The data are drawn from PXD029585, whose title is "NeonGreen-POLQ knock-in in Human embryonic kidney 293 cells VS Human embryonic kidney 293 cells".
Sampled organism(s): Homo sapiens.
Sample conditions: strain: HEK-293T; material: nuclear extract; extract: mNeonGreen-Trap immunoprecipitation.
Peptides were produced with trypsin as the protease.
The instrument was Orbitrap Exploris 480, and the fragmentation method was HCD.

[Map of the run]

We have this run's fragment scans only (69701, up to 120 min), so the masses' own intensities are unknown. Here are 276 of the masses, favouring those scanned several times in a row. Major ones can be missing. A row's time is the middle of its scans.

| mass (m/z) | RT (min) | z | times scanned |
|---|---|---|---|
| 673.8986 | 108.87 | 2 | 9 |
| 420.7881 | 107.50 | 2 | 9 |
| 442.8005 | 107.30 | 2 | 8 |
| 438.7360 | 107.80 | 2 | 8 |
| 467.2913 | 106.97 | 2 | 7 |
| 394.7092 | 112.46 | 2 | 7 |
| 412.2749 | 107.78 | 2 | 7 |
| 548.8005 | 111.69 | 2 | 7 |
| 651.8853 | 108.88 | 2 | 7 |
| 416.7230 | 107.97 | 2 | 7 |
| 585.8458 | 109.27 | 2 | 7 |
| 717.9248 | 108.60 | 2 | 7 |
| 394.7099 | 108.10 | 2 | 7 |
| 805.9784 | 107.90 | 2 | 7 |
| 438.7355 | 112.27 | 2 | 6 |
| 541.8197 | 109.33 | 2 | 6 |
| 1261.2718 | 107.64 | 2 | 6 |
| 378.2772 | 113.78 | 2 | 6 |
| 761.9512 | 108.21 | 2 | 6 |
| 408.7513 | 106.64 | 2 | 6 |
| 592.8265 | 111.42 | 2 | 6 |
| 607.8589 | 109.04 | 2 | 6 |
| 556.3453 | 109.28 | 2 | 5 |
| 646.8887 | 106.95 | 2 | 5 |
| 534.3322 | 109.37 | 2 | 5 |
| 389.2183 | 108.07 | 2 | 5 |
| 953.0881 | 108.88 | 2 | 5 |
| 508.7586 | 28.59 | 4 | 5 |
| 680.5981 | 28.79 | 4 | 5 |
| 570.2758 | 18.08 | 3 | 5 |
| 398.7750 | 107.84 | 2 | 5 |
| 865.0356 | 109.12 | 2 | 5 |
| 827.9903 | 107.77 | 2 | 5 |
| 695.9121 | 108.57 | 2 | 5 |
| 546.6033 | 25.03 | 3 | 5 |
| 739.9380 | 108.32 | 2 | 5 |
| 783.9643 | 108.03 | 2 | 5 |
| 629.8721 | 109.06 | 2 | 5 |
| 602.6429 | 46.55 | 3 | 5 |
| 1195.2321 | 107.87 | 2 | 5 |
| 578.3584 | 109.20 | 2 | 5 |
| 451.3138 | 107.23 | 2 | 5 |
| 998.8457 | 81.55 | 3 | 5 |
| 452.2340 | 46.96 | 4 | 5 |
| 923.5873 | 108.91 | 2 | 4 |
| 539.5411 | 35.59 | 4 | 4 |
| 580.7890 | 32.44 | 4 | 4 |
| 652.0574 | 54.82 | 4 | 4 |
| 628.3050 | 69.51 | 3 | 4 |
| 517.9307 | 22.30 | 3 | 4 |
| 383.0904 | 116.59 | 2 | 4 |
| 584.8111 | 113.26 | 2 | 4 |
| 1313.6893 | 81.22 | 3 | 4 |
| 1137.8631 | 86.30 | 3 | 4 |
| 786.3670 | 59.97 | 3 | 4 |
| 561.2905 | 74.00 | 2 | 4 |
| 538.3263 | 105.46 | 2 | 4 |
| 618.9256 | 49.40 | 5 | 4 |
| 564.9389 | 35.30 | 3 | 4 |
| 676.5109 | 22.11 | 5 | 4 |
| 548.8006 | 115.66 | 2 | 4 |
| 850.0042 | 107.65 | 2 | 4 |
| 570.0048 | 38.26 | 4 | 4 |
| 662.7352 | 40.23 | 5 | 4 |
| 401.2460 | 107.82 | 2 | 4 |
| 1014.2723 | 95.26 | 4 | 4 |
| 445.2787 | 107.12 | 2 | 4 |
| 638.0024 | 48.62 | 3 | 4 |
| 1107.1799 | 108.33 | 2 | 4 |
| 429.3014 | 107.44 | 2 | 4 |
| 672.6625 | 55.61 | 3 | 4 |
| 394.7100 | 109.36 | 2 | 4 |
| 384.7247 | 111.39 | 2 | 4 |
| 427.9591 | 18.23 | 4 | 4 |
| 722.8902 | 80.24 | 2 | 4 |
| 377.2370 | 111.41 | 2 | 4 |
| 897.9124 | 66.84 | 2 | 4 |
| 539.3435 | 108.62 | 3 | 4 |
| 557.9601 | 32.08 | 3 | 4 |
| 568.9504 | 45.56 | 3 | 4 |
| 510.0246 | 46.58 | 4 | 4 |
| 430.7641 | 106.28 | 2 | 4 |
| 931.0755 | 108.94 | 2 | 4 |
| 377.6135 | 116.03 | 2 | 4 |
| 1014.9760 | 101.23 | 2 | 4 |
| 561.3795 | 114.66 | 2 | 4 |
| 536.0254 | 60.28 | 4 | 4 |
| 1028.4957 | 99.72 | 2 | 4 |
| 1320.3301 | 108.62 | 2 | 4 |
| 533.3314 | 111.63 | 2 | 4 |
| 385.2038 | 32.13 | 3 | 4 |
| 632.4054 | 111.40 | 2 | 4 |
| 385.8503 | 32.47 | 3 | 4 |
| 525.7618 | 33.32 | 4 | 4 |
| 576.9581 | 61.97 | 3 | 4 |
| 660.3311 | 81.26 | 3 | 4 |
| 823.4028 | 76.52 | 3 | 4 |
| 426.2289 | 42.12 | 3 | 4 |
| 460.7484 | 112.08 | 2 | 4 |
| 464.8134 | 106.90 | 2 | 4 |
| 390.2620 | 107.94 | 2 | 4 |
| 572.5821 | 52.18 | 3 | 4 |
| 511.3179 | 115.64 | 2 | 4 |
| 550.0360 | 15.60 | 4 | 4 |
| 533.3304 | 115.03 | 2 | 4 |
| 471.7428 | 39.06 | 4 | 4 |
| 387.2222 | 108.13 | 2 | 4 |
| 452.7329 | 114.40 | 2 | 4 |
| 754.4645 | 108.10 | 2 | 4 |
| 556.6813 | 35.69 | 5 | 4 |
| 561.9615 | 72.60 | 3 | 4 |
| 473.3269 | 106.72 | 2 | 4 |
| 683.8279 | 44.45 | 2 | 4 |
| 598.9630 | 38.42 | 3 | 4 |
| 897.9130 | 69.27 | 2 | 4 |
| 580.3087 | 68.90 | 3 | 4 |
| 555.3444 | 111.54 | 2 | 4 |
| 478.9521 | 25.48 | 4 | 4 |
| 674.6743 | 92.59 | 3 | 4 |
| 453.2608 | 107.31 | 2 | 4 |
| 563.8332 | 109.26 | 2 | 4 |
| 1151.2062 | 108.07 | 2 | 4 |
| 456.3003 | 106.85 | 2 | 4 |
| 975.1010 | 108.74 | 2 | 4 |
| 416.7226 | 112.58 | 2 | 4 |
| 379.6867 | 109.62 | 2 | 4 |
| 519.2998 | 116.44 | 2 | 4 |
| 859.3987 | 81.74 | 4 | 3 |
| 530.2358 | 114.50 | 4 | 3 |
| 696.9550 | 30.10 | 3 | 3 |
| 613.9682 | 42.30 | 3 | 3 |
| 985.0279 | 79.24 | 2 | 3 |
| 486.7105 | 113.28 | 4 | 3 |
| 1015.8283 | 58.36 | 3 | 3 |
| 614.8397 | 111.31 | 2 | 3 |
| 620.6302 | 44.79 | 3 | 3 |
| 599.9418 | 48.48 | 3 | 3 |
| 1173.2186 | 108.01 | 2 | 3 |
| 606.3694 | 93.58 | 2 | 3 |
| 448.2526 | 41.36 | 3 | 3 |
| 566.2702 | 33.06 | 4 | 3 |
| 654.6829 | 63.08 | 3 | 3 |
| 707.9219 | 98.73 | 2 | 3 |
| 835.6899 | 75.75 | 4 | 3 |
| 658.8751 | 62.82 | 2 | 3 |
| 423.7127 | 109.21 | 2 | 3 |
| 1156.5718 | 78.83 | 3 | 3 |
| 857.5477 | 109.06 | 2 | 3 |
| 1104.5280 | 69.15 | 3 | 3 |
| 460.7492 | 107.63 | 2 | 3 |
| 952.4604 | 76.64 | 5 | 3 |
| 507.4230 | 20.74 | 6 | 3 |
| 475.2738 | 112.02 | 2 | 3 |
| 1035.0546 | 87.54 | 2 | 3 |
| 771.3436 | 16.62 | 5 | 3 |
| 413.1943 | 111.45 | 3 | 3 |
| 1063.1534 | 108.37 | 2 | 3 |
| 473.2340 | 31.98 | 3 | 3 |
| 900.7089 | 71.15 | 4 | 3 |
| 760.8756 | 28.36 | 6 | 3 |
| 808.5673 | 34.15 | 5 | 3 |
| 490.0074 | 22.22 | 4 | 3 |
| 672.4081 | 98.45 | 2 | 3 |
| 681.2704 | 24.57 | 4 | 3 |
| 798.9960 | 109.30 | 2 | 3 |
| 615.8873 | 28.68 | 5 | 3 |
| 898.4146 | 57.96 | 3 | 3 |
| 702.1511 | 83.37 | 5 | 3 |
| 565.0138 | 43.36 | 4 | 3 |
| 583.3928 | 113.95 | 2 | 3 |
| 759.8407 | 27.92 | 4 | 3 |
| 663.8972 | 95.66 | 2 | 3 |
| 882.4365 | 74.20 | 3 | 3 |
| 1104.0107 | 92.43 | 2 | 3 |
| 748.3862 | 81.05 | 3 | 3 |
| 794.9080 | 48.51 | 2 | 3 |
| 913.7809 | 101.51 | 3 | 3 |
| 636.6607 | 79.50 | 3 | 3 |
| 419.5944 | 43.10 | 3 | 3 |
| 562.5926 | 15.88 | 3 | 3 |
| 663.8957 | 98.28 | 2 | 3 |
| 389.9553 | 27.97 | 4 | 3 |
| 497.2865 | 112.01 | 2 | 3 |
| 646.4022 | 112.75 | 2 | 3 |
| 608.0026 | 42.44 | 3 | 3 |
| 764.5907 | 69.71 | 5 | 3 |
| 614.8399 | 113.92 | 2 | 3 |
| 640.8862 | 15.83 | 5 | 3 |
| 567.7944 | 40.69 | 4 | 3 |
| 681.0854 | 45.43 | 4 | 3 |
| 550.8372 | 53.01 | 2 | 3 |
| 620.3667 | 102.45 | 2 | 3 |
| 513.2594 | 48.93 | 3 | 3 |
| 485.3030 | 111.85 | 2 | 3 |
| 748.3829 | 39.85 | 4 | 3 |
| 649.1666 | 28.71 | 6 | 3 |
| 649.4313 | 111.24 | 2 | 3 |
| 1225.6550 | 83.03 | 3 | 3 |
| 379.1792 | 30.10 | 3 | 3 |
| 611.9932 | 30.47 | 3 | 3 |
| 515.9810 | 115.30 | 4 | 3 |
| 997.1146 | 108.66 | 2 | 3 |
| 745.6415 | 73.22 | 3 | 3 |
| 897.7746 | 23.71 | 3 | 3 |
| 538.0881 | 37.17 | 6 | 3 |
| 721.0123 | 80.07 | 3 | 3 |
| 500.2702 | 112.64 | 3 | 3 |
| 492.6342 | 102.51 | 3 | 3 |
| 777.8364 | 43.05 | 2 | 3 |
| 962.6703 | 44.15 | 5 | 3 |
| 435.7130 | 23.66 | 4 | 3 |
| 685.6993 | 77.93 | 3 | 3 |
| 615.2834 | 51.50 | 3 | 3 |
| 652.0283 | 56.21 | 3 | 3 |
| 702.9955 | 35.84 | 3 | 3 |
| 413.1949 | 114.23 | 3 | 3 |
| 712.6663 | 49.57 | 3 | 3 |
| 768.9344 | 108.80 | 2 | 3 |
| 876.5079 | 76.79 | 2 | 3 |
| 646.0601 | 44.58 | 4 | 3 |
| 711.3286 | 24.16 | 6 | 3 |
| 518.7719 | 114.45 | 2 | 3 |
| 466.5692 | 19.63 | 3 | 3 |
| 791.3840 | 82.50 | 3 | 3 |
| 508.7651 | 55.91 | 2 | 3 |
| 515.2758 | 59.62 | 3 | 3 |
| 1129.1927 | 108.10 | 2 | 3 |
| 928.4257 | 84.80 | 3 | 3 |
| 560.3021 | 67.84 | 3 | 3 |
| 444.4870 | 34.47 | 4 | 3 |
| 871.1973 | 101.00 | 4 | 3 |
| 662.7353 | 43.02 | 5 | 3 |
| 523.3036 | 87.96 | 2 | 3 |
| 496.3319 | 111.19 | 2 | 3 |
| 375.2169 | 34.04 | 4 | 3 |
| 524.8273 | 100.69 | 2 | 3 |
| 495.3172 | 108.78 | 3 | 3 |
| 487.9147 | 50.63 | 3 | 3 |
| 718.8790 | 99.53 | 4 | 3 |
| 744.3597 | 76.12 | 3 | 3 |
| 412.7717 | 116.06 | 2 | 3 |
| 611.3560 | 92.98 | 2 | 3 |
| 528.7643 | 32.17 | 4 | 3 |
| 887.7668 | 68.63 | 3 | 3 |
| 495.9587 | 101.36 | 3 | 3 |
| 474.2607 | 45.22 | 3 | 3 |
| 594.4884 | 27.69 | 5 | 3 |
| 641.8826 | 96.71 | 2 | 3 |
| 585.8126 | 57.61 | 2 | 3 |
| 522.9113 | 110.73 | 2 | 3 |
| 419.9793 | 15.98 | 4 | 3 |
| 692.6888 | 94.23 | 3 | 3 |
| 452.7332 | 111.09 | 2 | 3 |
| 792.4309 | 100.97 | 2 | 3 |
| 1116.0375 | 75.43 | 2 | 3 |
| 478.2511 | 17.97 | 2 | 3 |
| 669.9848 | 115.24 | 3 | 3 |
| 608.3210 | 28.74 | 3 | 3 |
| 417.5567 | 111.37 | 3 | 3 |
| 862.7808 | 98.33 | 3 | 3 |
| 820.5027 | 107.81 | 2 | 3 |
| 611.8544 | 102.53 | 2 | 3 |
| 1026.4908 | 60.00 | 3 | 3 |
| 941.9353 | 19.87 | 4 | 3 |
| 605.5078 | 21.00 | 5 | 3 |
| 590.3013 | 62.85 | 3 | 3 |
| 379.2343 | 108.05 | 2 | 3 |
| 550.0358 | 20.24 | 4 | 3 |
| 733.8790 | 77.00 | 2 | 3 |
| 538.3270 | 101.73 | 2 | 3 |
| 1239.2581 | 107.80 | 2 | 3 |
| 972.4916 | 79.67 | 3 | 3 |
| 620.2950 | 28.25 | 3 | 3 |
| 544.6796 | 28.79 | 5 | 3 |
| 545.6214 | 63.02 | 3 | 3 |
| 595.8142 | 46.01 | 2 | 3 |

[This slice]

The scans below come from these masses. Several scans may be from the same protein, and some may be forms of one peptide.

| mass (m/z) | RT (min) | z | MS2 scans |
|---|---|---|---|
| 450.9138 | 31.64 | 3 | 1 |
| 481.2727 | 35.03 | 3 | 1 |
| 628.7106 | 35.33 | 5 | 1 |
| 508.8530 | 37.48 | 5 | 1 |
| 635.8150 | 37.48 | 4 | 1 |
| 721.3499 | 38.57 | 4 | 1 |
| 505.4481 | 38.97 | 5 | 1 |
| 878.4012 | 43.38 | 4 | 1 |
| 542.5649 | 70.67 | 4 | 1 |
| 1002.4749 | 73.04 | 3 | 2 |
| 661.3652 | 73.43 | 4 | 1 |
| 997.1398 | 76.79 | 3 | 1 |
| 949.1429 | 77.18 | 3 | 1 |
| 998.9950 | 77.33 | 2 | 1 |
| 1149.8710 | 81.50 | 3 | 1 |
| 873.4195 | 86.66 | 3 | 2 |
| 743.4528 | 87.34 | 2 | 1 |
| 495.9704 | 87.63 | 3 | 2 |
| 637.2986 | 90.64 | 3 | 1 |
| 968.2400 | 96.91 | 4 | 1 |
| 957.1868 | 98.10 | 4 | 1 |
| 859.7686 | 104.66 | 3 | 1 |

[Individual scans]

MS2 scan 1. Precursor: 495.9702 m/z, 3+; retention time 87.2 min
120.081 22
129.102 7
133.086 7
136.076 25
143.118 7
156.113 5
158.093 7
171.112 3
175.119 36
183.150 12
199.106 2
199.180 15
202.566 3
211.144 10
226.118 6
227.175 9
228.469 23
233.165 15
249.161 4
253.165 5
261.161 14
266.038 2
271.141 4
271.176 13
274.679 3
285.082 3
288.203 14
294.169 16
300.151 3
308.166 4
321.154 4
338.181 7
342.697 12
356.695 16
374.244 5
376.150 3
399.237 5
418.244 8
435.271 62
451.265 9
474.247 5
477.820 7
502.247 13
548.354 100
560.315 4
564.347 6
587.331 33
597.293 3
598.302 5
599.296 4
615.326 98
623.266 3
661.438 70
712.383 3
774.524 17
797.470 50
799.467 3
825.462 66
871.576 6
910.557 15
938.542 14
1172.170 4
Ion assignments:
175.119,y1 +R
288.203,y2 +L
435.271,y3 +F
548.354,y4 +I
274.679,y4^2
661.438,y5 +I
774.524,y6 +L
871.576,y7 +P
399.237,b3 +LRE
502.247,b4 +C
615.326,b5 +L
308.166,b5^2
712.383,b6 +P
356.695,b6^2
825.462,b7 +L
938.542,b8 +I
158.093,y1-NH3
271.176,y2-NH3
418.244,y3-NH3
253.165,b2-NH3
598.302,b5-NH3
474.247,a4
587.331,a5
797.470,a7
910.557,a8
183.150,int LP-CO
199.180,int LI-CO
211.144,int LP
227.175,int LI
233.165,int IF-CO
261.161,int IF
374.244,int IIF
120.081,Imm-F
Proposed sequence: LRECLPLIIFLR (secure)
Source protein: Small ribosomal subunit protein eS4, X isoform (RPS4X, P62701)

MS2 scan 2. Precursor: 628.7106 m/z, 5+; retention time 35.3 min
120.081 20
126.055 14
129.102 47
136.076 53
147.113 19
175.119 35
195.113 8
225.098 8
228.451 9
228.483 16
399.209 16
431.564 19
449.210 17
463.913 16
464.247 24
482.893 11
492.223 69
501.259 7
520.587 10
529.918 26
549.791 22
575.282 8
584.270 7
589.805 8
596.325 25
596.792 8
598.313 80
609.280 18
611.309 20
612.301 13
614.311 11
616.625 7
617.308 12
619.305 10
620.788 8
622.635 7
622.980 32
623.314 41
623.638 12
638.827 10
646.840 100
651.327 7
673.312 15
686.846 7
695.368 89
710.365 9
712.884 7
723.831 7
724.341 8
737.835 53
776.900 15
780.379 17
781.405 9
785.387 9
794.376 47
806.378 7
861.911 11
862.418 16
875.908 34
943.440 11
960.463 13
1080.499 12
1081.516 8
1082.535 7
Ion assignments:
175.119,y1 +R
501.259,y8^2
549.791,y9^2 +P
598.313,y10^2 +P
399.209,y10^3
646.840,y11^2 +P
431.564,y11^3
695.368,y12^2 +P
463.913,y12^3
776.900,y13^2 +Y
806.378,b7
943.440,b8 +H
1080.499,b9 +H
609.280,b10^2 +H
673.312,b11^2 +Q
449.210,b11^3
737.835,b12^2 +E
492.223,b12^3
794.376,b13^2 +L
529.918,b13^3
875.908,b14^2 +Y
584.270,b14^3
616.625,b15^3 +P
589.805,y10-NH3^2
686.846,y12-NH3^2
195.113,int PP
120.081,Imm-F
136.076,Imm-Y
464.247,y12^3 13C
Proposed sequence: TRESGFQHHHQELYPPPPPRPSYPER (secure)
Source protein: Homeobox protein Hox-C4 (HOXC4, P09017)

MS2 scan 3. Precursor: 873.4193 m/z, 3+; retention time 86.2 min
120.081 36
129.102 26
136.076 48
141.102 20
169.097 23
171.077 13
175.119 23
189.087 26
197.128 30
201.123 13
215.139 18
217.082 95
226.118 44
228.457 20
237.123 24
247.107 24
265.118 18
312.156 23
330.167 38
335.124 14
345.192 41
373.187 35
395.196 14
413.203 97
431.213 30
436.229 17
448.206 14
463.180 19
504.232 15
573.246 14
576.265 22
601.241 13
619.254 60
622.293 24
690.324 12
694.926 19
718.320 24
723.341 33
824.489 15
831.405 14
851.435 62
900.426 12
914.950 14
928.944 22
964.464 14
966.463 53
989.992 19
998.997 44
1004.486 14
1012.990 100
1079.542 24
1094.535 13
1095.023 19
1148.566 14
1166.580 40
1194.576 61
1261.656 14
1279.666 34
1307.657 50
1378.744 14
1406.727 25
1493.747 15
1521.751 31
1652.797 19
Ion assignments:
175.119,y1 +R
436.229,y3 +NF
622.293,y5 +GE
723.341,y6 +T
851.435,y7 +K
1079.542,y9 +ID
1194.576,y10 +S[Formyl]
1307.657,y11 +I
1406.727,y12 +V
1521.751,y13 +D
900.426,y15^2 +FM
928.944,y16^2 +G
964.464,y17^2 +A
1012.990,y18^2 +P
217.082,b2 +TD
330.167,b3 +I
431.213,b4 +T
966.463,b9
1652.797,b15
1004.486,y18-NH3^2
312.156,b3-H2O
413.203,b4-H2O
576.265,b5-H2O
189.087,a2
141.102,int PA-CO
169.097,int PA
197.128,int IT-H2O
215.139,int IT
226.118,int PAG
237.123,int TY-CO
247.107,int TY-H2O
265.118,int TY
373.187,int PAGF
619.254,int PAGFMD
120.081,Imm-F
136.076,Imm-Y
Proposed sequence: TDITYPAGFMDVIS[Formyl]IDKTGENFR (probable)
Source protein: Small ribosomal subunit protein eS4, X isoform (RPS4X, P62701)

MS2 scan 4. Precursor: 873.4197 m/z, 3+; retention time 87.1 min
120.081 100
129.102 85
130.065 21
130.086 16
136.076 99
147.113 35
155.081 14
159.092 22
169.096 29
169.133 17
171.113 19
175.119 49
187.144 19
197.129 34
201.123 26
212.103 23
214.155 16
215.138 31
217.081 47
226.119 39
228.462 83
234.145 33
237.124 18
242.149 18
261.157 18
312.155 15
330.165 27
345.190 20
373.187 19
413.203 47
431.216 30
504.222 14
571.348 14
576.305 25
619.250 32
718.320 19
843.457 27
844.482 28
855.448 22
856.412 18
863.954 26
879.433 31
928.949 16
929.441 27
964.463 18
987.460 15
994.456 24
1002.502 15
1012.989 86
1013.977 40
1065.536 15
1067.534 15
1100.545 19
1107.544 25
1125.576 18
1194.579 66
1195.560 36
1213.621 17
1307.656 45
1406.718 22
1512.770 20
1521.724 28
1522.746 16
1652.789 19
Same precursor as scan 3. A modification may sit on another residue here, which would move the fragments between the two sites. The peaks in common include scan 3's b4, y1, y10, y11, y12, y16^2, y17^2 and y18^2.
Ion assignments:
175.119,y1 +R
879.433,y7
994.456,y8 +D
1107.544,y9 +I
1194.579,y10 +S
1307.656,y11 +I
1406.718,y12 +V
1652.789,y14 +MD
928.949,y16^2 +GF
964.463,y17^2 +A
1012.989,y18^2 +P
217.081,b2 +TD
330.165,b3 +I
431.216,b4 +T
312.155,b3-H2O
413.203,b4-H2O
169.096,int PA
187.144,int IT-CO
197.129,int IT-H2O
201.123,int IS
215.138,int IT
226.119,int PAG
373.187,int PAGF
619.250,int PAGFMD
120.081,Imm-F
136.076,Imm-Y
Proposed sequence: TDITYPAGFMDVISIDKT[Formyl]GENFR (probable)
Source protein: Small ribosomal subunit protein eS4, X isoform (RPS4X, P62701)

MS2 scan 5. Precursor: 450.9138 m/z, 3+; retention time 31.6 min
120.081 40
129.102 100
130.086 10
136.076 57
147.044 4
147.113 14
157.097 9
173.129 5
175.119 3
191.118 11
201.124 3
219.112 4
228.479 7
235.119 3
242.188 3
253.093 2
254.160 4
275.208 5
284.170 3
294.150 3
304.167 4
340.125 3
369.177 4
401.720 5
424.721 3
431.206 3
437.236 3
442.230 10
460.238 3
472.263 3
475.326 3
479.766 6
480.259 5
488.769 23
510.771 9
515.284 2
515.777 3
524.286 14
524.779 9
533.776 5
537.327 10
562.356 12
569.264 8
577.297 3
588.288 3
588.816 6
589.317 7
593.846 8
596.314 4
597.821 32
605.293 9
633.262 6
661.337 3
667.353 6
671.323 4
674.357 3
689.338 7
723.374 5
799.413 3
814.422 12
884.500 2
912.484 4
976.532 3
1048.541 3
Ion assignments:
147.113,y1 +K
284.170,y2 +H
191.118,y3^2 +P
723.374,y7
976.532,y9 +PR
488.769,y9^2
524.286,y10^2 +A
597.821,y11^2 +F
157.097,b2 +GV
304.167,b3 +F
472.263,b5 +AP
130.086,y1-NH3
479.766,y9-H2O^2
480.259,y9-NH3^2
515.284,y10-H2O^2
515.777,y10-NH3^2
588.816,y11-H2O^2
589.317,y11-NH3^2
129.102,a2
219.112,int FA
235.119,int PH
254.160,int PR
596.314,int PRPSTG
120.081,Imm-F
Proposed sequence: GVFAPRPSTGPHK (secure)
Source protein: Small ribosomal subunit protein eS4, X isoform (RPS4X, P62701) (or a close relative)

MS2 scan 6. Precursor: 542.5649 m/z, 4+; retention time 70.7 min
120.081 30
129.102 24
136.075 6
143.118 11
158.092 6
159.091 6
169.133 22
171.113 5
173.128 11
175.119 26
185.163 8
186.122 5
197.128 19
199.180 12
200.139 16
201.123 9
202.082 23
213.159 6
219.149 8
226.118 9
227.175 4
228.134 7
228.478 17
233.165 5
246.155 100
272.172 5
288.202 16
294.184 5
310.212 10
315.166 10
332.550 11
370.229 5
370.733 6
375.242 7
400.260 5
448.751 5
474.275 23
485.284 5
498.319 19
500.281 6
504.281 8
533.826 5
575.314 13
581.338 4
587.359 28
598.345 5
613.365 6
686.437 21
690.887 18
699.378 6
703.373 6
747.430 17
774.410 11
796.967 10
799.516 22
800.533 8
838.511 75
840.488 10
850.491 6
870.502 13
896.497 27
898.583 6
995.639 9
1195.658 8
Ion assignments:
175.119,y1 +R
272.172,y2 +P
500.281,y4 +S[Formyl]L
613.365,y5 +I
896.497,y7 +PW
448.751,y7^2
1195.658,y10 +GNK
690.887,y12^2 +GK
747.430,y13^2 +I
796.967,y14^2 +V
870.502,y15^2 +F
201.123,b2 +LS
315.166,b3 +N
575.314,b5 +IF
158.092,y1-NH3
504.281,y8-NH3^2
173.128,a2
120.081,Imm-F
159.091,Imm-W
Proposed sequence: LSNIFVIGKGNKPWIS[Formyl]LPR (probable)
Source protein: Small ribosomal subunit protein eS4, X isoform (RPS4X, P62701)

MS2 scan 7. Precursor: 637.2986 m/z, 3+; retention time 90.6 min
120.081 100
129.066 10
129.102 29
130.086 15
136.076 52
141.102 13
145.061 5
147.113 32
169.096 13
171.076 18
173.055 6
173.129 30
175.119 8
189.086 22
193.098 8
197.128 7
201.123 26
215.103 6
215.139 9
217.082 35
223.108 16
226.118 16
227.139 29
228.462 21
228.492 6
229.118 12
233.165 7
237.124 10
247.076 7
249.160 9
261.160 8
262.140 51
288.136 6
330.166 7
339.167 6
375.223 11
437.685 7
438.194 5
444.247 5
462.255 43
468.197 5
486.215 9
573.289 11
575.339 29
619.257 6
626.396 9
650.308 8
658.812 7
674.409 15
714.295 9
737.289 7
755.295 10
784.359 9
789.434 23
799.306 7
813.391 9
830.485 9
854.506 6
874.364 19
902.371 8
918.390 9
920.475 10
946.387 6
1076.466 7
Compared with scan 3, this peptide measures about 708.36 Da lighter. Recurring here: that scan's b2 and b3. Shifted by that mass, divided by the ion's charge: that scan's y13 to 813.391 (y7 here), y18^2 to 658.812 (y12^2 here).
Ion assignments:
147.113,y1 +K
262.140,y2 +D
375.223,y3 +I
462.255,y4 +S
575.339,y5 +I
674.409,y6 +V
813.391,y7 +D[Cation:Al]
658.812,y12^2
217.082,b2 +TD
330.166,b3 +I
129.102,y1-H2O
130.086,y1-NH3
444.247,y4-H2O
189.086,a2
129.066,int AG
141.102,int PA-CO
169.096,int PA
173.129,int IS-CO
197.128,int IT-H2O
201.123,int IS
215.139,int IT
226.118,int PAG
229.118,int DI
120.081,Imm-F
136.076,Imm-Y
Proposed sequence: TDITYPAGFMDVISIDK plus an aluminium ion in place of three protons (+23.958 Da), site not determined (probable)
Source protein: Small ribosomal subunit protein eS4, X isoform (RPS4X, P62701)

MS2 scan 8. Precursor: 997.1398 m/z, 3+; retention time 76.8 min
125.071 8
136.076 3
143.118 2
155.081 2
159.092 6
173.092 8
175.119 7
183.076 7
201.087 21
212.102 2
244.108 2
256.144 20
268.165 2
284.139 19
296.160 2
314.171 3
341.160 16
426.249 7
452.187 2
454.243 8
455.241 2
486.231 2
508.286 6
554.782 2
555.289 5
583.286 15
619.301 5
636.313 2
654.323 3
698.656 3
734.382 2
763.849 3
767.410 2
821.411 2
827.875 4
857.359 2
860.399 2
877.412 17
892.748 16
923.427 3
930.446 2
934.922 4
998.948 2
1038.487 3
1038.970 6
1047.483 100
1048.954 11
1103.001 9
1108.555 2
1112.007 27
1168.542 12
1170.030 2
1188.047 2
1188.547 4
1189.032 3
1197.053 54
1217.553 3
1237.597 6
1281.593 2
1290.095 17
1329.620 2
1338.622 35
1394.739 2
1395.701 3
Ion assignments:
175.119,y1 +R
508.286,y4 +GYL
734.382,y6 +PE
821.411,y7 +S
1108.555,y9 +MR
554.782,y9^2
1237.597,y10 +E
619.301,y10^2
763.849,y13^2 +SSD
827.875,y14^2 +Q
877.412,y15^2 +V
934.922,y16^2 +D
998.948,y17^2 +Q
1047.483,y18^2 +P
1112.007,y19^2 +E
1168.542,y20^2 +L
1197.053,y21^2 +G
1290.095,y22^2 +W
1338.622,y23^2 +P
892.748,y23^3
930.446,y24^3 +L
201.087,b2 +EA
314.171,b3 +L
654.323,b6 +PWG
767.410,b7 +L
1038.970,y18-NH3^2
1103.001,y19-H2O^2
1188.047,y21-H2O^2
1188.547,y21-NH3^2
1329.620,y23-H2O^2
183.076,b2-H2O
296.160,b3-H2O
636.313,b6-H2O
173.092,a2
244.108,int WG
256.144,int PW-CO
284.139,int PW
341.160,int PWG
454.243,int LPWG
486.231,int WGLE
583.286,int PWGLE
136.076,Imm-Y
159.092,Imm-W
Proposed sequence: EALPWGLEPQDVQSSDEMRSPEGYLR (secure)
Source protein: Zinc finger protein 768 (ZNF768, Q9H5H4)

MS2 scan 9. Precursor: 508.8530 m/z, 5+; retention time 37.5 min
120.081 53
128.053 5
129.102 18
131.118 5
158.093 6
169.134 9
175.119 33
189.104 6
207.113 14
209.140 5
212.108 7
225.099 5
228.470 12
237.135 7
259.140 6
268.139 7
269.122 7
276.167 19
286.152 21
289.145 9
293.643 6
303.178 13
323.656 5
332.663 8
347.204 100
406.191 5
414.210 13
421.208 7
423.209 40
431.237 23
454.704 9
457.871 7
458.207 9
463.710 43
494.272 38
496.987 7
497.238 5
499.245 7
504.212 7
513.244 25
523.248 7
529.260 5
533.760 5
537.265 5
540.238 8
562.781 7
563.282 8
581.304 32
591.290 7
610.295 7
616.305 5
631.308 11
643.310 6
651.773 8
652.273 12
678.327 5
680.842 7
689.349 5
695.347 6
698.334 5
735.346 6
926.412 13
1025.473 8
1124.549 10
Ion assignments:
175.119,y1 +R
276.167,y2 +T
347.204,y3 +A
494.272,y4 +F
581.304,y5 +S
695.347,y6 +N
286.152,b2 +ER
423.209,b3 +H
212.108,b3^2
289.145,b5^2 +PG
332.663,b6^2 +S
926.412,b8 +FD
463.710,b8^2
1025.473,b9 +V
513.244,b9^2
1124.549,b10 +V
562.781,b10^2
631.308,b11^2 +H
421.208,b11^3
680.842,b12^2 +V
158.093,y1-NH3
259.140,y2-NH3
678.327,y6-NH3
735.346,y7-NH3
268.139,b2-H2O
269.122,b2-NH3
323.656,b6-H2O^2
454.704,b8-H2O^2
209.140,int VH-CO
237.135,int VH
504.212,int PGSFD
120.081,Imm-F
563.282,b10^2 13C
Proposed sequence: ERHPGSFDVVHVKDANGNSFATR (secure)
Source protein: Small ribosomal subunit protein eS4, X isoform (RPS4X, P62701) (or a close relative)

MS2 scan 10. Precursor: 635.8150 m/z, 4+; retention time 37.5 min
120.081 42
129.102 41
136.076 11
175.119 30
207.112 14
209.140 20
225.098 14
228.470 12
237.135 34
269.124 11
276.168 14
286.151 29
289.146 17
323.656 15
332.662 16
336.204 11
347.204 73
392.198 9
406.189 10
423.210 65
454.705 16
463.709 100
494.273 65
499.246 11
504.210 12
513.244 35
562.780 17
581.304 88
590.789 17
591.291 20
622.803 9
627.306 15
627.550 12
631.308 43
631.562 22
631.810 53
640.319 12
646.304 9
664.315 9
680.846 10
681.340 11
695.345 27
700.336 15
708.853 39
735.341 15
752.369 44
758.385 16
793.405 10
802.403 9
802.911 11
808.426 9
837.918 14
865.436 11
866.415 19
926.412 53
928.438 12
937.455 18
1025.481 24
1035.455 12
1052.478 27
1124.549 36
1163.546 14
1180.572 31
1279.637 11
Same neutral mass as scan 9, at another charge and at about the same time. Shared peaks include that scan's b11^2, b12^2, y1, y2, y3, y4, y5 and y6.
Ion assignments:
175.119,y1 +R
276.168,y2 +T
347.204,y3 +A
494.273,y4 +F
581.304,y5 +S
695.345,y6 +N
752.369,y7 +G
866.415,y8 +N
937.455,y9 +A
1052.478,y10 +D
1180.572,y11 +K
590.789,y11^2
1279.637,y12 +V
640.319,y12^2
708.853,y13^2 +H
758.385,y14^2 +V
865.436,y16^2 +DV
286.151,b2 +ER
423.210,b3 +H
289.146,b5^2 +PG
664.315,b6 +S
332.662,b6^2
926.412,b8 +FD
463.709,b8^2
1025.481,b9 +V
513.244,b9^2
1124.549,b10 +V
562.780,b10^2
631.308,b11^2 +H
680.846,b12^2 +V
802.403,b14^2 +KD
837.918,b15^2 +A
735.341,y7-NH3
1035.455,y10-NH3
1163.546,y11-NH3
631.810,y12-NH3^2
700.336,y13-NH3^2
269.124,b2-NH3
646.304,b6-H2O
323.656,b6-H2O^2
454.705,b8-H2O^2
793.405,b14-H2O^2
631.562,precursor-NH3^4
209.140,int VH-CO
237.135,int VH
336.204,int VVH
504.210,int PGSFD
120.081,Imm-F
591.291,y11^2 13C
802.911,b14^2 13C
Proposed sequence: ERHPGSFDVVHVKDANGNSFATR (probable)
Source protein: Small ribosomal subunit protein eS4, X isoform (RPS4X, P62701) (or a close relative)

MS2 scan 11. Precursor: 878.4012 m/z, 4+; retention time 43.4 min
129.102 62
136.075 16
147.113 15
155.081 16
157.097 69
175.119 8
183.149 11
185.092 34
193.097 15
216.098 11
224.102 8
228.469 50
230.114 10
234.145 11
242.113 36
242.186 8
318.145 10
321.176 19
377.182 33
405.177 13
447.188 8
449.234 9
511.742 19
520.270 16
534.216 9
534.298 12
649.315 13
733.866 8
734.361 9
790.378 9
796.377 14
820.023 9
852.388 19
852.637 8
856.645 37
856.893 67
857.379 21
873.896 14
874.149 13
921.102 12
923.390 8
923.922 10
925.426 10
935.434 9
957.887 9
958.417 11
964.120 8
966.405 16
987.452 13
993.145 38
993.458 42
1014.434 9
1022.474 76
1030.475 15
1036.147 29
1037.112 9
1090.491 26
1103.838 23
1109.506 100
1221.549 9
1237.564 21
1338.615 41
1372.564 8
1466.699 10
Ion assignments:
147.113,y1 +K
234.145,y2 +S
321.176,y3 +S
449.234,y4 +Q
520.270,y5 +A
649.315,y6 +E
796.377,y7 +F
925.426,y8 +E
1022.474,y9 +P
511.742,y9^2
1109.506,y10 +S
1237.564,y11 +Q
1338.615,y12 +T
1466.699,y13 +K
733.866,y13^2
921.102,y24^3
964.120,y25^3 +E
1036.147,y27^3 +ES
1090.491,y28^3 +Y
856.645,y30^4 +PG
185.092,b2 +SP
242.113,b3 +G
405.177,b4 +Y
534.216,b5 +E
1372.564,b12
966.405,b17^2
129.102,y1-H2O
224.102,b3-H2O
957.887,b17-NH3^2
1014.434,b18-NH3^2
157.097,a2
377.182,a4
873.896,precursor-H2O^4
874.149,precursor-NH3^4
155.081,int PG
216.098,int SQ
230.114,int TQ
242.186,int LK
318.145,int PGY
447.188,int PGYE
136.075,Imm-Y
734.361,y13^2 13C
856.893,y30^4 13C
Proposed sequence: SPGYESESSRYESQNTELKTQSPEFEAQSSK (secure)
Source protein: Zinc finger protein 768 (ZNF768, Q9H5H4)

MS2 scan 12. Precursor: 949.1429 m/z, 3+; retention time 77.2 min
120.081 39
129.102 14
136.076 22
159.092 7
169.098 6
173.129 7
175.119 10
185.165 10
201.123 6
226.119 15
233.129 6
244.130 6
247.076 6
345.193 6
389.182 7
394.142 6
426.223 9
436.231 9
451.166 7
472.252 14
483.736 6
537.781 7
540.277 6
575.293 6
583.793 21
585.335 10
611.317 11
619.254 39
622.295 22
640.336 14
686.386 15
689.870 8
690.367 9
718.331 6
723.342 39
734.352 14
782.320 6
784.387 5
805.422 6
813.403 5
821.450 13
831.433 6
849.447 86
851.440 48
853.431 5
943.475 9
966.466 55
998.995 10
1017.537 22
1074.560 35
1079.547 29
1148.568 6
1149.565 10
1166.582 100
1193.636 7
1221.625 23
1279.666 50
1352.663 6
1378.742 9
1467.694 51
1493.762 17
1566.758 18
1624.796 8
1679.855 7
Relative to scan 3, this peptide measures about 227.17 Da heavier. The peaks in common include that scan's y1, y3, y5, y6, y7 and y9.
Ion assignments:
175.119,y1 +R
436.231,y3 +NF
622.295,y5 +GE
723.342,y6 +T
851.440,y7 +K
426.223,y7^2
966.466,y8 +D
483.736,y8^2
1079.547,y9 +I
540.277,y9^2
1166.582,y10 +S
583.793,y10^2
1279.666,y11 +I
640.336,y11^2
1378.742,y12 +V
689.870,y12^2
1493.762,y13 +D
1624.796,y14 +M
998.995,y18^2
472.252,b4
585.335,b5 +I
686.386,b6 +T
849.447,b7 +Y
1017.537,b9 +PA
1074.560,b10 +G
537.781,b10^2
1221.625,b11 +F
611.317,b11^2
1352.663,b12 +M
1467.694,b13 +D
734.352,b13^2
1566.758,b14 +V
1679.855,b15 +I
1148.568,y10-H2O
120.081,b2-NH3^2
831.433,b7-H2O
821.450,a7
1193.636,a11
943.475,precursor-NH3^3
169.098,int PA
173.129,int IS-CO
201.123,int IS
226.119,int PAG
244.130,int DK
247.076,int MD
389.182,int YPAG
394.142,int FMD
451.166,int GFMD
619.254,int PAGFMD
136.076,Imm-Y
690.367,y12^2 13C
Proposed sequence: VRTDITYPAGFMDVISIDKTGENFR (secure)
Source protein: Small ribosomal subunit protein eS4, X isoform (RPS4X, P62701)

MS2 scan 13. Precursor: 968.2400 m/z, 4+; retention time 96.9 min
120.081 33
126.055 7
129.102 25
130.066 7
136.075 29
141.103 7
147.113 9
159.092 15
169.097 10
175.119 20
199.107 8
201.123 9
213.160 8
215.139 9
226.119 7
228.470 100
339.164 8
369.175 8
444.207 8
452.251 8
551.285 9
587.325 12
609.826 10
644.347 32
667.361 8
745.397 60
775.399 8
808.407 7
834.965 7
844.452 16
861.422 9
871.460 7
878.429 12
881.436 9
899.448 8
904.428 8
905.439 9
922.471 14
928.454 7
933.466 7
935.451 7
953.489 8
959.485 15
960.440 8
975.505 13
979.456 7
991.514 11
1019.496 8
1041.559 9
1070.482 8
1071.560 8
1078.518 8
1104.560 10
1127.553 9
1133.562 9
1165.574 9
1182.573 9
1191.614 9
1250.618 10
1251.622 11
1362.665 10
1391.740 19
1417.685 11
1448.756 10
Ion assignments:
175.119,y1 +R
587.325,y6
644.347,y7 +G
745.397,y8 +T
844.452,y9 +V
975.505,y10 +M
1078.518,y11 +C
1191.614,y12 +L
1362.665,y14 +GN
1165.574,y22^2
953.489,y27^3
899.448,b8
881.436,b8-H2O
444.207,int NDTI
120.081,Imm-F
Proposed sequence: VNDTIQIDLETGKITDFIKFDTGNLCMVTGGANLGR (probable)
Source protein: Small ribosomal subunit protein eS4, X isoform (RPS4X, P62701)

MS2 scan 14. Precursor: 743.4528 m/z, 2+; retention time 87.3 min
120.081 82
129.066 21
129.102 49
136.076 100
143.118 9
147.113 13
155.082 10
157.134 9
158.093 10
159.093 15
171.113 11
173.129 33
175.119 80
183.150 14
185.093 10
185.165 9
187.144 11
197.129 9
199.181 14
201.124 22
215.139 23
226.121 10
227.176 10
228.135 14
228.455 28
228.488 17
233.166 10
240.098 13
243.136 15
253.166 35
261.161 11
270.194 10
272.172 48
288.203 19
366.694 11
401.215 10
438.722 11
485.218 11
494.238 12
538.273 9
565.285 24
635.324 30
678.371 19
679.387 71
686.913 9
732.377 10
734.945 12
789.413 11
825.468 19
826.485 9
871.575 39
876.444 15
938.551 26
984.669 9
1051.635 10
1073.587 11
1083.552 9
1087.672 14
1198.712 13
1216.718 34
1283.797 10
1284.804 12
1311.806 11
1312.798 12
Same neutral mass as scan 1, in a different charge state and at about the same time. The peaks in common include scan 1's b7, b8, y1, y2 and y7.
Ion assignments:
175.119,y1 +R
288.203,y2 +L
871.575,y7
984.669,y8 +L
1087.672,y9 +C
1216.718,y10 +E
686.913,y11^2 +R
270.194,b2 +LR
825.468,b7
938.551,b8 +I
1051.635,b9 +I
1198.712,b10 +F
1311.806,b11 +L
158.093,y1-NH3
253.166,b2-NH3
485.218,b4-NH3
1283.797,a11
734.945,precursor-NH3^2
120.081,Imm-F
1284.804,a11 13C
1312.798,b11 13C
Proposed sequence: LRECLPLIIFLR (secure)
Source protein: Small ribosomal subunit protein eS4, X isoform (RPS4X, P62701)

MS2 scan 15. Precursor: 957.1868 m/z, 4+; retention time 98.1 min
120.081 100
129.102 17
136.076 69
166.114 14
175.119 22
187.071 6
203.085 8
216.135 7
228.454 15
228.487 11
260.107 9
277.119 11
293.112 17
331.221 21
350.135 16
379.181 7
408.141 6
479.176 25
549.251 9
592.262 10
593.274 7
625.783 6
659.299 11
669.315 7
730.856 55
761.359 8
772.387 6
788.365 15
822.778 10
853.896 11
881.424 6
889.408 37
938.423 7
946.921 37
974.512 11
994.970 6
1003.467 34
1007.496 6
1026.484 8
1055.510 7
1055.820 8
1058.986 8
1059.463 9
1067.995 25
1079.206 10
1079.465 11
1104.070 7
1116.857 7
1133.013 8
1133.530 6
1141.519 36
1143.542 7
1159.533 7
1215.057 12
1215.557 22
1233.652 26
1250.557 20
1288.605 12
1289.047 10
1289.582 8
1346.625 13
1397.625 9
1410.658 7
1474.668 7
Ion assignments:
175.119,y1 +R
331.221,y2 +R
166.114,y2^2
549.251,y4 +CD
730.856,y12^2
788.365,y13^2 +D
853.896,y14^2 +M
889.408,y15^2 +A
593.274,y15^3
946.921,y16^2 +D
1003.467,y17^2 +L
669.315,y17^3
1067.995,y18^2 +E
1141.519,y19^2 +F
761.359,y19^3
1215.057,y20^2 +F
1288.605,y21^2 +F
1474.668,y24^2 +EQD
1159.533,y29^3
187.071,b2 +AD
350.135,b3 +Y
479.176,b4 +E
592.262,b5 +I
1250.557,b11
625.783,b11^2
1397.625,b12 +F
938.423,y16-NH3^2
1058.986,y18-H2O^2
1059.463,y18-NH3^2
1133.013,y19-NH3^2
203.085,int AM
216.135,int SK
277.119,int FE
293.112,int YE
408.141,int DYE
120.081,Imm-F
136.076,Imm-Y
1215.557,y20^2 13C
Proposed sequence: ADYEIASKEQDFFFELDAMDHLQSFIADCDRR (secure)
Source protein: Putative RNA-binding protein Luc7-like 2 (LUC7L2, Q9Y383)

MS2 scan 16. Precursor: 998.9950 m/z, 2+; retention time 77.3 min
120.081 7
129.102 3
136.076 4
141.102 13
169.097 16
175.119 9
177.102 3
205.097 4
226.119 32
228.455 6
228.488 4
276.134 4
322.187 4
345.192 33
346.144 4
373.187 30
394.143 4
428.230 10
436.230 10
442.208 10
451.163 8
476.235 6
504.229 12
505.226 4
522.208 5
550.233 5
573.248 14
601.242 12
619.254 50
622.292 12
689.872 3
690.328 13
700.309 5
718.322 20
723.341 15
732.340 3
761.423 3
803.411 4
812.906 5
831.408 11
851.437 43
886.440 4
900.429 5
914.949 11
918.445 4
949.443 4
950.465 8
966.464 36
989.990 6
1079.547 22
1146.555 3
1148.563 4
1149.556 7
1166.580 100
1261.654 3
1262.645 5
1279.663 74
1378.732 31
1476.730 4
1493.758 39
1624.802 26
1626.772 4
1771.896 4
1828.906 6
Against scan 12, this peptide measures about 848.43 Da lighter. Shared peaks include scan 12's y8, y9, y10, y11, y12, y12^2, y13 and y14. Moved by the same mass: that scan's b11 to 373.187 (b4 here), b12 to 504.229 (b5 here), b13 to 619.254 (b6 here), b14 to 718.322 (b7 here), b15 to 831.408 (b8 here).
Ion assignments:
175.119,y1 +R
322.187,y2 +F
436.230,y3 +N
622.292,y5 +GE
723.341,y6 +T
851.437,y7 +K
966.464,y8 +D
1079.547,y9 +I
1166.580,y10 +S
1279.663,y11 +I
1378.732,y12 +V
689.872,y12^2
1493.758,y13 +D
1624.802,y14 +M
812.906,y14^2
886.440,y15^2 +F
1828.906,y16 +G
914.949,y16^2
950.465,y17^2 +A
169.097,b2 +PA
226.119,b3 +G
373.187,b4 +F
504.229,b5 +M
619.254,b6 +D
718.322,b7 +V
831.408,b8 +I
918.445,b9 +S
1146.555,b11 +ID
949.443,y8-NH3
1148.563,y10-H2O
1149.556,y10-NH3
1261.654,y11-H2O
1262.645,y11-NH3
1476.730,y13-NH3
601.242,b6-H2O
700.309,b7-H2O
900.429,b9-H2O
141.102,a2
345.192,a4
476.235,a5
690.328,a7
803.411,a8
989.990,precursor-H2O^2
177.102,int GF-CO
205.097,int GF
276.134,int AGF
346.144,int MDV
394.143,int FMD
451.163,int GFMD
120.081,Imm-F
Proposed sequence: PAGFMDVISIDKTGENFR (secure)
Source protein: Small ribosomal subunit protein eS4, X isoform (RPS4X, P62701)

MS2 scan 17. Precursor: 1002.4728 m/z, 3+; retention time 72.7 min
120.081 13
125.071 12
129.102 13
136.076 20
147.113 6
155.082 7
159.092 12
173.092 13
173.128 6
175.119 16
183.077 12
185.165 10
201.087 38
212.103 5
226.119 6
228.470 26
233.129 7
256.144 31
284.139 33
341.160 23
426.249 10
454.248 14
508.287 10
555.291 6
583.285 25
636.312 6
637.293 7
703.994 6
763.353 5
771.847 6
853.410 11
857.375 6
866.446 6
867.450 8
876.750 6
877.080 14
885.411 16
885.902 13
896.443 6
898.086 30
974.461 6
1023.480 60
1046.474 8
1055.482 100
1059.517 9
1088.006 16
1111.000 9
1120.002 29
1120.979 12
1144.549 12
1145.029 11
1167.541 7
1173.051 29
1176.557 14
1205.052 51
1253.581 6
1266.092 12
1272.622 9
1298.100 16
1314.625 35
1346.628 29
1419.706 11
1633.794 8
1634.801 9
Relative to scan 8, the neutral mass is about 16.00 Da heavier. Shared peaks include that scan's b2, y1 and y4. Shifted by that mass, divided by the ion's charge: scan 8's y10 to 1253.581, y13^2 to 771.847, y15^2 to 885.411, y18^2 to 1055.482, y19^2 to 1120.002.
Ion assignments:
175.119,y1 +R
508.287,y4 +GYL
1253.581,y10
771.847,y13^2 +SSD
885.411,y15^2 +VQ
1055.482,y18^2 +PQD
1120.002,y19^2 +E
1176.557,y20^2 +L
1205.052,y21^2 +G
1298.100,y22^2 +W
1346.628,y23^2 +P
898.086,y23^3
201.087,b2 +EA
896.443,b8
853.410,y15-CH4SO^2
1023.480,y18-CH4SO^2
1046.474,y18-H2O^2
1088.006,y19-CH4SO^2
1111.000,y19-H2O^2
1144.549,y20-CH4SO^2
1167.541,y20-H2O^2
1173.051,y21-CH4SO^2
1266.092,y22-CH4SO^2
1314.625,y23-CH4SO^2
183.077,b2-H2O
636.312,b6-H2O
173.092,a2
226.119,int PQ
256.144,int PW-CO
284.139,int PW
341.160,int PWG
454.248,int LPWG
583.285,int PWGLE
136.076,Imm-Y
159.092,Imm-W
Proposed sequence: EALPWGLEPQDVQSSDEM[Oxidation]RSPEGYLR (probable)
Source protein: Zinc finger protein 768 (ZNF768, Q9H5H4)

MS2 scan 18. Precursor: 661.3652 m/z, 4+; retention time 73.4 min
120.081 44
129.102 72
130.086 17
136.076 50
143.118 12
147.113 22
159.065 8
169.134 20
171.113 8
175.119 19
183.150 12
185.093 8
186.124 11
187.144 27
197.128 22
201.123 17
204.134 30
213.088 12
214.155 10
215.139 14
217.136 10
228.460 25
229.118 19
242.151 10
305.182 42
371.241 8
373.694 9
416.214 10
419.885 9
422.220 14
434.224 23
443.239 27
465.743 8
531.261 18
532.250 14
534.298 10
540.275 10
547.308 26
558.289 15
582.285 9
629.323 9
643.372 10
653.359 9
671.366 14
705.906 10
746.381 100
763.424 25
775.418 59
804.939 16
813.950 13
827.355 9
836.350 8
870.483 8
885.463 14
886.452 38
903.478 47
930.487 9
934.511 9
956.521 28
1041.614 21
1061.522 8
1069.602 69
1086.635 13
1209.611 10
Ion assignments:
147.113,y1 +K
204.134,y2 +G
305.182,y3 +T
434.224,y4 +E
547.308,y5 +L
775.418,y7 +ID
903.478,y8 +Q
671.366,y18^3
215.139,b2 +TI
371.241,b3 +R
186.124,b3^2
534.298,b4 +Y
746.381,b6 +PD
373.694,b6^2
422.220,b7^2 +P
956.521,b8 +L
1069.602,b9 +I
705.906,b12^2 +KVN
763.424,b13^2 +D
813.950,b14^2 +T
870.483,b15^2 +I
934.511,b16^2 +Q
129.102,y1-H2O
130.086,y1-NH3
416.214,y4-H2O
885.463,y8-H2O
886.452,y8-NH3
443.239,y8-H2O^2
197.128,b2-H2O
804.939,b14-H2O^2
187.144,a2
1041.614,a9
185.093,int PD-CO
201.123,int ID-CO
213.088,int PD
214.155,int IQ-CO
229.118,int ID
242.151,int IQ
532.250,int RYPD
136.076,Imm-Y
Proposed sequence: TIRYPDPLIKVNDTIQIDLETGK (secure)
Source protein: Small ribosomal subunit protein eS4, X isoform (RPS4X, P62701)

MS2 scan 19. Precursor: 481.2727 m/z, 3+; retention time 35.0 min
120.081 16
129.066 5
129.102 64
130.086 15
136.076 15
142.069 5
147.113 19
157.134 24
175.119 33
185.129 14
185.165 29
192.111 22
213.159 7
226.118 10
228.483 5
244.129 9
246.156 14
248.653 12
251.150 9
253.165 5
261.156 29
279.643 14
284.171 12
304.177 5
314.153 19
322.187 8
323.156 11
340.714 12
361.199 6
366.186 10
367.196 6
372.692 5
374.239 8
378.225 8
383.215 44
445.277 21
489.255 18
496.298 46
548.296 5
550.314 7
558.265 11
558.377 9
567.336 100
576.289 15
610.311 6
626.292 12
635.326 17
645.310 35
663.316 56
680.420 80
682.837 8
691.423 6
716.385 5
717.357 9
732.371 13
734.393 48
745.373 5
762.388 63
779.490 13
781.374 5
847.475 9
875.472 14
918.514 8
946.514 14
Ion assignments:
175.119,y1 +R
246.156,y2 +A
383.215,y3 +H
192.111,y3^2
496.298,y4 +I
248.653,y4^2
567.336,y5 +A
284.171,y5^2
680.420,y6 +L
340.714,y6^2
779.490,y7 +V
304.177,b2 +RF
361.199,b3 +G
489.255,b4 +Q
576.289,b5 +S
663.316,b6 +S
762.388,b7 +V
875.472,b8 +L
946.514,b9 +A
366.186,y3-NH3
550.314,y5-NH3
279.643,b5-H2O^2
645.310,b6-H2O
323.156,b6-H2O^2
372.692,b7-H2O^2
548.296,a5
635.326,a6
734.393,a7
847.475,a8
918.514,a9
157.134,int LA-CO
185.129,int LA
185.165,int VL-CO
213.159,int VL
251.150,int IH
322.187,int AIH
120.081,Imm-F
Proposed sequence: RFGQSSVLAIHAR (secure)
Source protein: Zinc finger protein 768 (ZNF768, Q9H5H4)

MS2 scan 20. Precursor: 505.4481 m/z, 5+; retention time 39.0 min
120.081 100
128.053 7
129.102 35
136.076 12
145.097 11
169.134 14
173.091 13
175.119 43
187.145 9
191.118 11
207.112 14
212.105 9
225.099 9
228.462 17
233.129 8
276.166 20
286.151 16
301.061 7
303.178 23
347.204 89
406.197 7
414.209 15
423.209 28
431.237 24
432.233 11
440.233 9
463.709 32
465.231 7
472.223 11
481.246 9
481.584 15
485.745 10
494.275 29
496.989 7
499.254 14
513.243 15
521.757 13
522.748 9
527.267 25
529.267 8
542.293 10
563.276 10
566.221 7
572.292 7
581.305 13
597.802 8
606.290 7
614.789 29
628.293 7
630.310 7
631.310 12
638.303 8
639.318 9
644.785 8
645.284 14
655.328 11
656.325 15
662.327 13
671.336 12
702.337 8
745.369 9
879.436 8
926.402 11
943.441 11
Ion assignments:
175.119,y1 +R
276.166,y2 +T
347.204,y3 +A
494.275,y4 +F
581.305,y5 +S
286.151,b2 +ER
423.209,b3 +H
212.105,b3^2
406.197,b7^2
926.402,b8 +D
463.709,b8^2
513.243,b9^2 +V
631.310,b11^2 +VH
145.097,int AT-CO
173.091,int AT
120.081,Imm-F
Proposed sequence: ERHPGSFDVVHVKDAN[Ammonia-loss]GNSFATR (outside chance) or ERHPGSFDVVHVKDANGN[Ammonia-loss]SFATR (outside chance)
Source protein: Small ribosomal subunit protein eS4, X isoform (RPS4X, P62701) (or a close relative), if the peptide is right

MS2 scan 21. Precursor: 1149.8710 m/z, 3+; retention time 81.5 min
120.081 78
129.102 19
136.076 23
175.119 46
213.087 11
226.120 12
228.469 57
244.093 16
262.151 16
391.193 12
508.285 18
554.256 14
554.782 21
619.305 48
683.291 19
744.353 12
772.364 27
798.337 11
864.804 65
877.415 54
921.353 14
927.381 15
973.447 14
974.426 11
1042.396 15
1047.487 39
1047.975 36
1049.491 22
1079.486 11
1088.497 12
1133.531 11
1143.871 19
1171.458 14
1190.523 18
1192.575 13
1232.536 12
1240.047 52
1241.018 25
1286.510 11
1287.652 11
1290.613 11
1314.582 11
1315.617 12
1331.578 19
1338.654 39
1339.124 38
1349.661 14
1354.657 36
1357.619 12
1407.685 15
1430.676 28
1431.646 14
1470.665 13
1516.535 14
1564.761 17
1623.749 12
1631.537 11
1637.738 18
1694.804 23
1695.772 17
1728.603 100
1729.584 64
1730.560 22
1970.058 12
Against scan 8, the neutral mass is about 458.19 Da heavier. Recurring here: scan 8's y1, y4, y9^2, y10^2, y15^2 and y18^2. Moved by the same mass: that scan's b3 to 772.364 (b6 here).
Ion assignments:
175.119,y1 +R
508.285,y4 +GYL
554.782,y9^2
619.305,y10^2 +E
877.415,y15^2
1047.487,y18^2 +PQD
1430.676,y25^2
772.364,b6
1354.657,b11
1694.804,b14 +PQD
1357.619,b23^2
1470.665,b25^2 +PE
1637.738,y14-NH3
1564.761,y27-NH3^2
1143.871,precursor-H2O^3
136.076,Imm-Y
Proposed sequence: [Acetyl]-MEREALPWGLEPQDVQSSDEMRSPEGYLR (probable)
Source protein: Zinc finger protein 768 (ZNF768, Q9H5H4)

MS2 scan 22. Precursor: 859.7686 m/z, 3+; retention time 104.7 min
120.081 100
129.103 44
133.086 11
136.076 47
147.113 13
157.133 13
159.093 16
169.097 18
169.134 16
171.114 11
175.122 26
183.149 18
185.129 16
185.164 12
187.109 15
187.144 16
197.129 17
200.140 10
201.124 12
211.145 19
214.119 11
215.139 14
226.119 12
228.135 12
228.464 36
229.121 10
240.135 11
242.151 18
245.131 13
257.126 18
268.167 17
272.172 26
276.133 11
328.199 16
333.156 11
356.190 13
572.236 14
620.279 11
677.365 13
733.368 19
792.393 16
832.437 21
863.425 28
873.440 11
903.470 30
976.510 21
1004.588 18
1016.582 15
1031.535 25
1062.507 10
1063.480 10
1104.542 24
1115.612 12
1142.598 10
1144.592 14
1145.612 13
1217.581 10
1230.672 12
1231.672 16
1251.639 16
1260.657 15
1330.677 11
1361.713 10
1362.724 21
Ion assignments:
175.122,y1 +R
620.279,y5
733.368,y6 +I
832.437,y7 +V
903.470,y8 +A
1031.535,y9 +Q
1144.592,y10 +L
185.129,b2 +IA
268.167,b3-H2O
157.133,a2
Proposed sequence: IATLDMSSDQIAANLQAVINEVCR isolated at M+2 (favoured) or IATLDMSSDQIAAN[Deamidated]LQAVINEVCR isolated at M+1 (outside chance)
Source protein: Large ribosomal subunit protein uL1m (MRPL1, Q9BYD6)

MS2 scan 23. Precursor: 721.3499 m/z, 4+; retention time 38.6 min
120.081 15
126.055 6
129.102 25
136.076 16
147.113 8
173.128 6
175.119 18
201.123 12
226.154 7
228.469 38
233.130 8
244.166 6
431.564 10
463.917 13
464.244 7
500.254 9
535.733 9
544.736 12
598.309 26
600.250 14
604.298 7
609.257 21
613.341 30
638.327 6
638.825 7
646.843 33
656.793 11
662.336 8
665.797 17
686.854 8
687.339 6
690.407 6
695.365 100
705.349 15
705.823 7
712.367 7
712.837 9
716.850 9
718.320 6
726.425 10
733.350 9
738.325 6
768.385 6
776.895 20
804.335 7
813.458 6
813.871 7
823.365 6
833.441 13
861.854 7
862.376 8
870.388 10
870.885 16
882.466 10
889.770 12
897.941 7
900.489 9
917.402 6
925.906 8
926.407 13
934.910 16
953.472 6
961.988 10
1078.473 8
Against scan 2, the neutral mass is about 257.15 Da lighter. The peaks in common include that scan's y1, y10^2, y11^2, y11^3, y12^2, y12^3 and y13^2. Shifted by that mass, divided by the ion's charge: that scan's b11^2 to 544.736 (b9^2 here), b12^2 to 609.257 (b10^2 here), b13^2 to 665.797 (b11^2 here).
Ion assignments:
175.119,y1 +R
598.309,y10^2
646.843,y11^2 +P
431.564,y11^3
695.365,y12^2 +P
463.917,y12^3
776.895,y13^2 +Y
833.441,y14^2 +L
961.988,y16^2 +QE
687.339,y17^3 +H
544.736,b9^2
609.257,b10^2 +E
665.797,b11^2 +L
638.327,y11-NH3^2
686.854,y12-NH3^2
768.385,y13-NH3^2
953.472,y16-NH3^2
535.733,b9-H2O^2
600.250,b10-H2O^2
656.793,b11-H2O^2
738.325,b12-H2O^2
716.850,precursor-H2O^4
120.081,Imm-F
136.076,Imm-Y
638.825,y11-NH3^2 13C
Proposed sequence: ESGFQHHHQELYPPPPPRPSYPER (probable)
Source protein: Homeobox protein Hox-C4 (HOXC4, P09017)

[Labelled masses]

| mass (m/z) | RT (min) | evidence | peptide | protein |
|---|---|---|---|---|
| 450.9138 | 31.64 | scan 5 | GVFAPRPSTGPHK | RPS4X (or a close relative) |
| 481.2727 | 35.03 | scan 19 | RFGQSSVLAIHAR | ZNF768 |
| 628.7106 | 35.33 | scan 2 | TRESGFQHHHQELYPPPPPRPSYPER | HOXC4 |
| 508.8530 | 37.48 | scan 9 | ERHPGSFDVVHVKDANGNSFATR | RPS4X (or a close relative) |
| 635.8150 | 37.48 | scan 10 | ERHPGSFDVVHVKDANGNSFATR | RPS4X (or a close relative) |
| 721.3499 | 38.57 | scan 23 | ESGFQHHHQELYPPPPPRPSYPER | HOXC4 |
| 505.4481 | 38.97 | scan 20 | ERHPGSFDVVHVKDAN[Ammonia-loss]GNSFATR (only a guess) | RPS4X (or a close relative), if the peptide is right |
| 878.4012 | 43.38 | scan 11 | SPGYESESSRYESQNTELKTQSPEFEAQSSK | ZNF768 |
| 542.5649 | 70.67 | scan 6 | LSNIFVIGKGNKPWIS[Formyl]LPR | RPS4X |
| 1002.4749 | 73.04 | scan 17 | EALPWGLEPQDVQSSDEM[Oxidation]RSPEGYLR | ZNF768 |
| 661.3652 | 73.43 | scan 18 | TIRYPDPLIKVNDTIQIDLETGK | RPS4X |
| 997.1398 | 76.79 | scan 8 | EALPWGLEPQDVQSSDEMRSPEGYLR | ZNF768 |
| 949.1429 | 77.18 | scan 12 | VRTDITYPAGFMDVISIDKTGENFR | RPS4X |
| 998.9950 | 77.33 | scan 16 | PAGFMDVISIDKTGENFR | RPS4X |
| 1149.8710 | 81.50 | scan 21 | [Acetyl]-MEREALPWGLEPQDVQSSDEMRSPEGYLR | ZNF768 |
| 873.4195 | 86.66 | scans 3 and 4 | TDITYPAGFMDVIS[Formyl]IDKTGENFR | RPS4X |
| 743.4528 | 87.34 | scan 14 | LRECLPLIIFLR | RPS4X |
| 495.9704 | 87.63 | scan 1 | LRECLPLIIFLR | RPS4X |
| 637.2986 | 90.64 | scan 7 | TDITYPAGFMDVISIDK plus an aluminium ion in place of three protons (+23.958 Da), site not determined | RPS4X |
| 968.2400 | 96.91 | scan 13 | VNDTIQIDLETGKITDFIKFDTGNLCMVTGGANLGR | RPS4X |
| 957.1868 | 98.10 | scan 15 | ADYEIASKEQDFFFELDAMDHLQSFIADCDRR | LUC7L2 |
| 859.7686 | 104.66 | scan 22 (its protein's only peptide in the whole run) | IATLDMSSDQIAANLQAVINEVCR isolated at M+2 (uncertain) | MRPL1 (rests on one peptide) |

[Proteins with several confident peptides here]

- Scans 1, 3, 4, 5, 6, 7, 9, 10, 12, 13, 14, 16 and 18: 10 peptides of Small ribosomal subunit protein eS4, X isoform (RPS4X, P62701). These scans cover residues 25-49, 76-100, 146-191 and 199-240 of its 263 residues. 2 of the peptides could also come from a close relative. Scan 20 may belong here too.
- Scans 2 and 23: 2 peptides of Homeobox protein Hox-C4 (HOXC4, P09017). These scans cover residues 40-65 of its 264 residues.
- Scans 8, 11, 17, 19 and 21: 4 peptides of Zinc finger protein 768 (ZNF768, Q9H5H4). These scans cover residues 1-29, 139-169 and 437-449 of its 540 residues.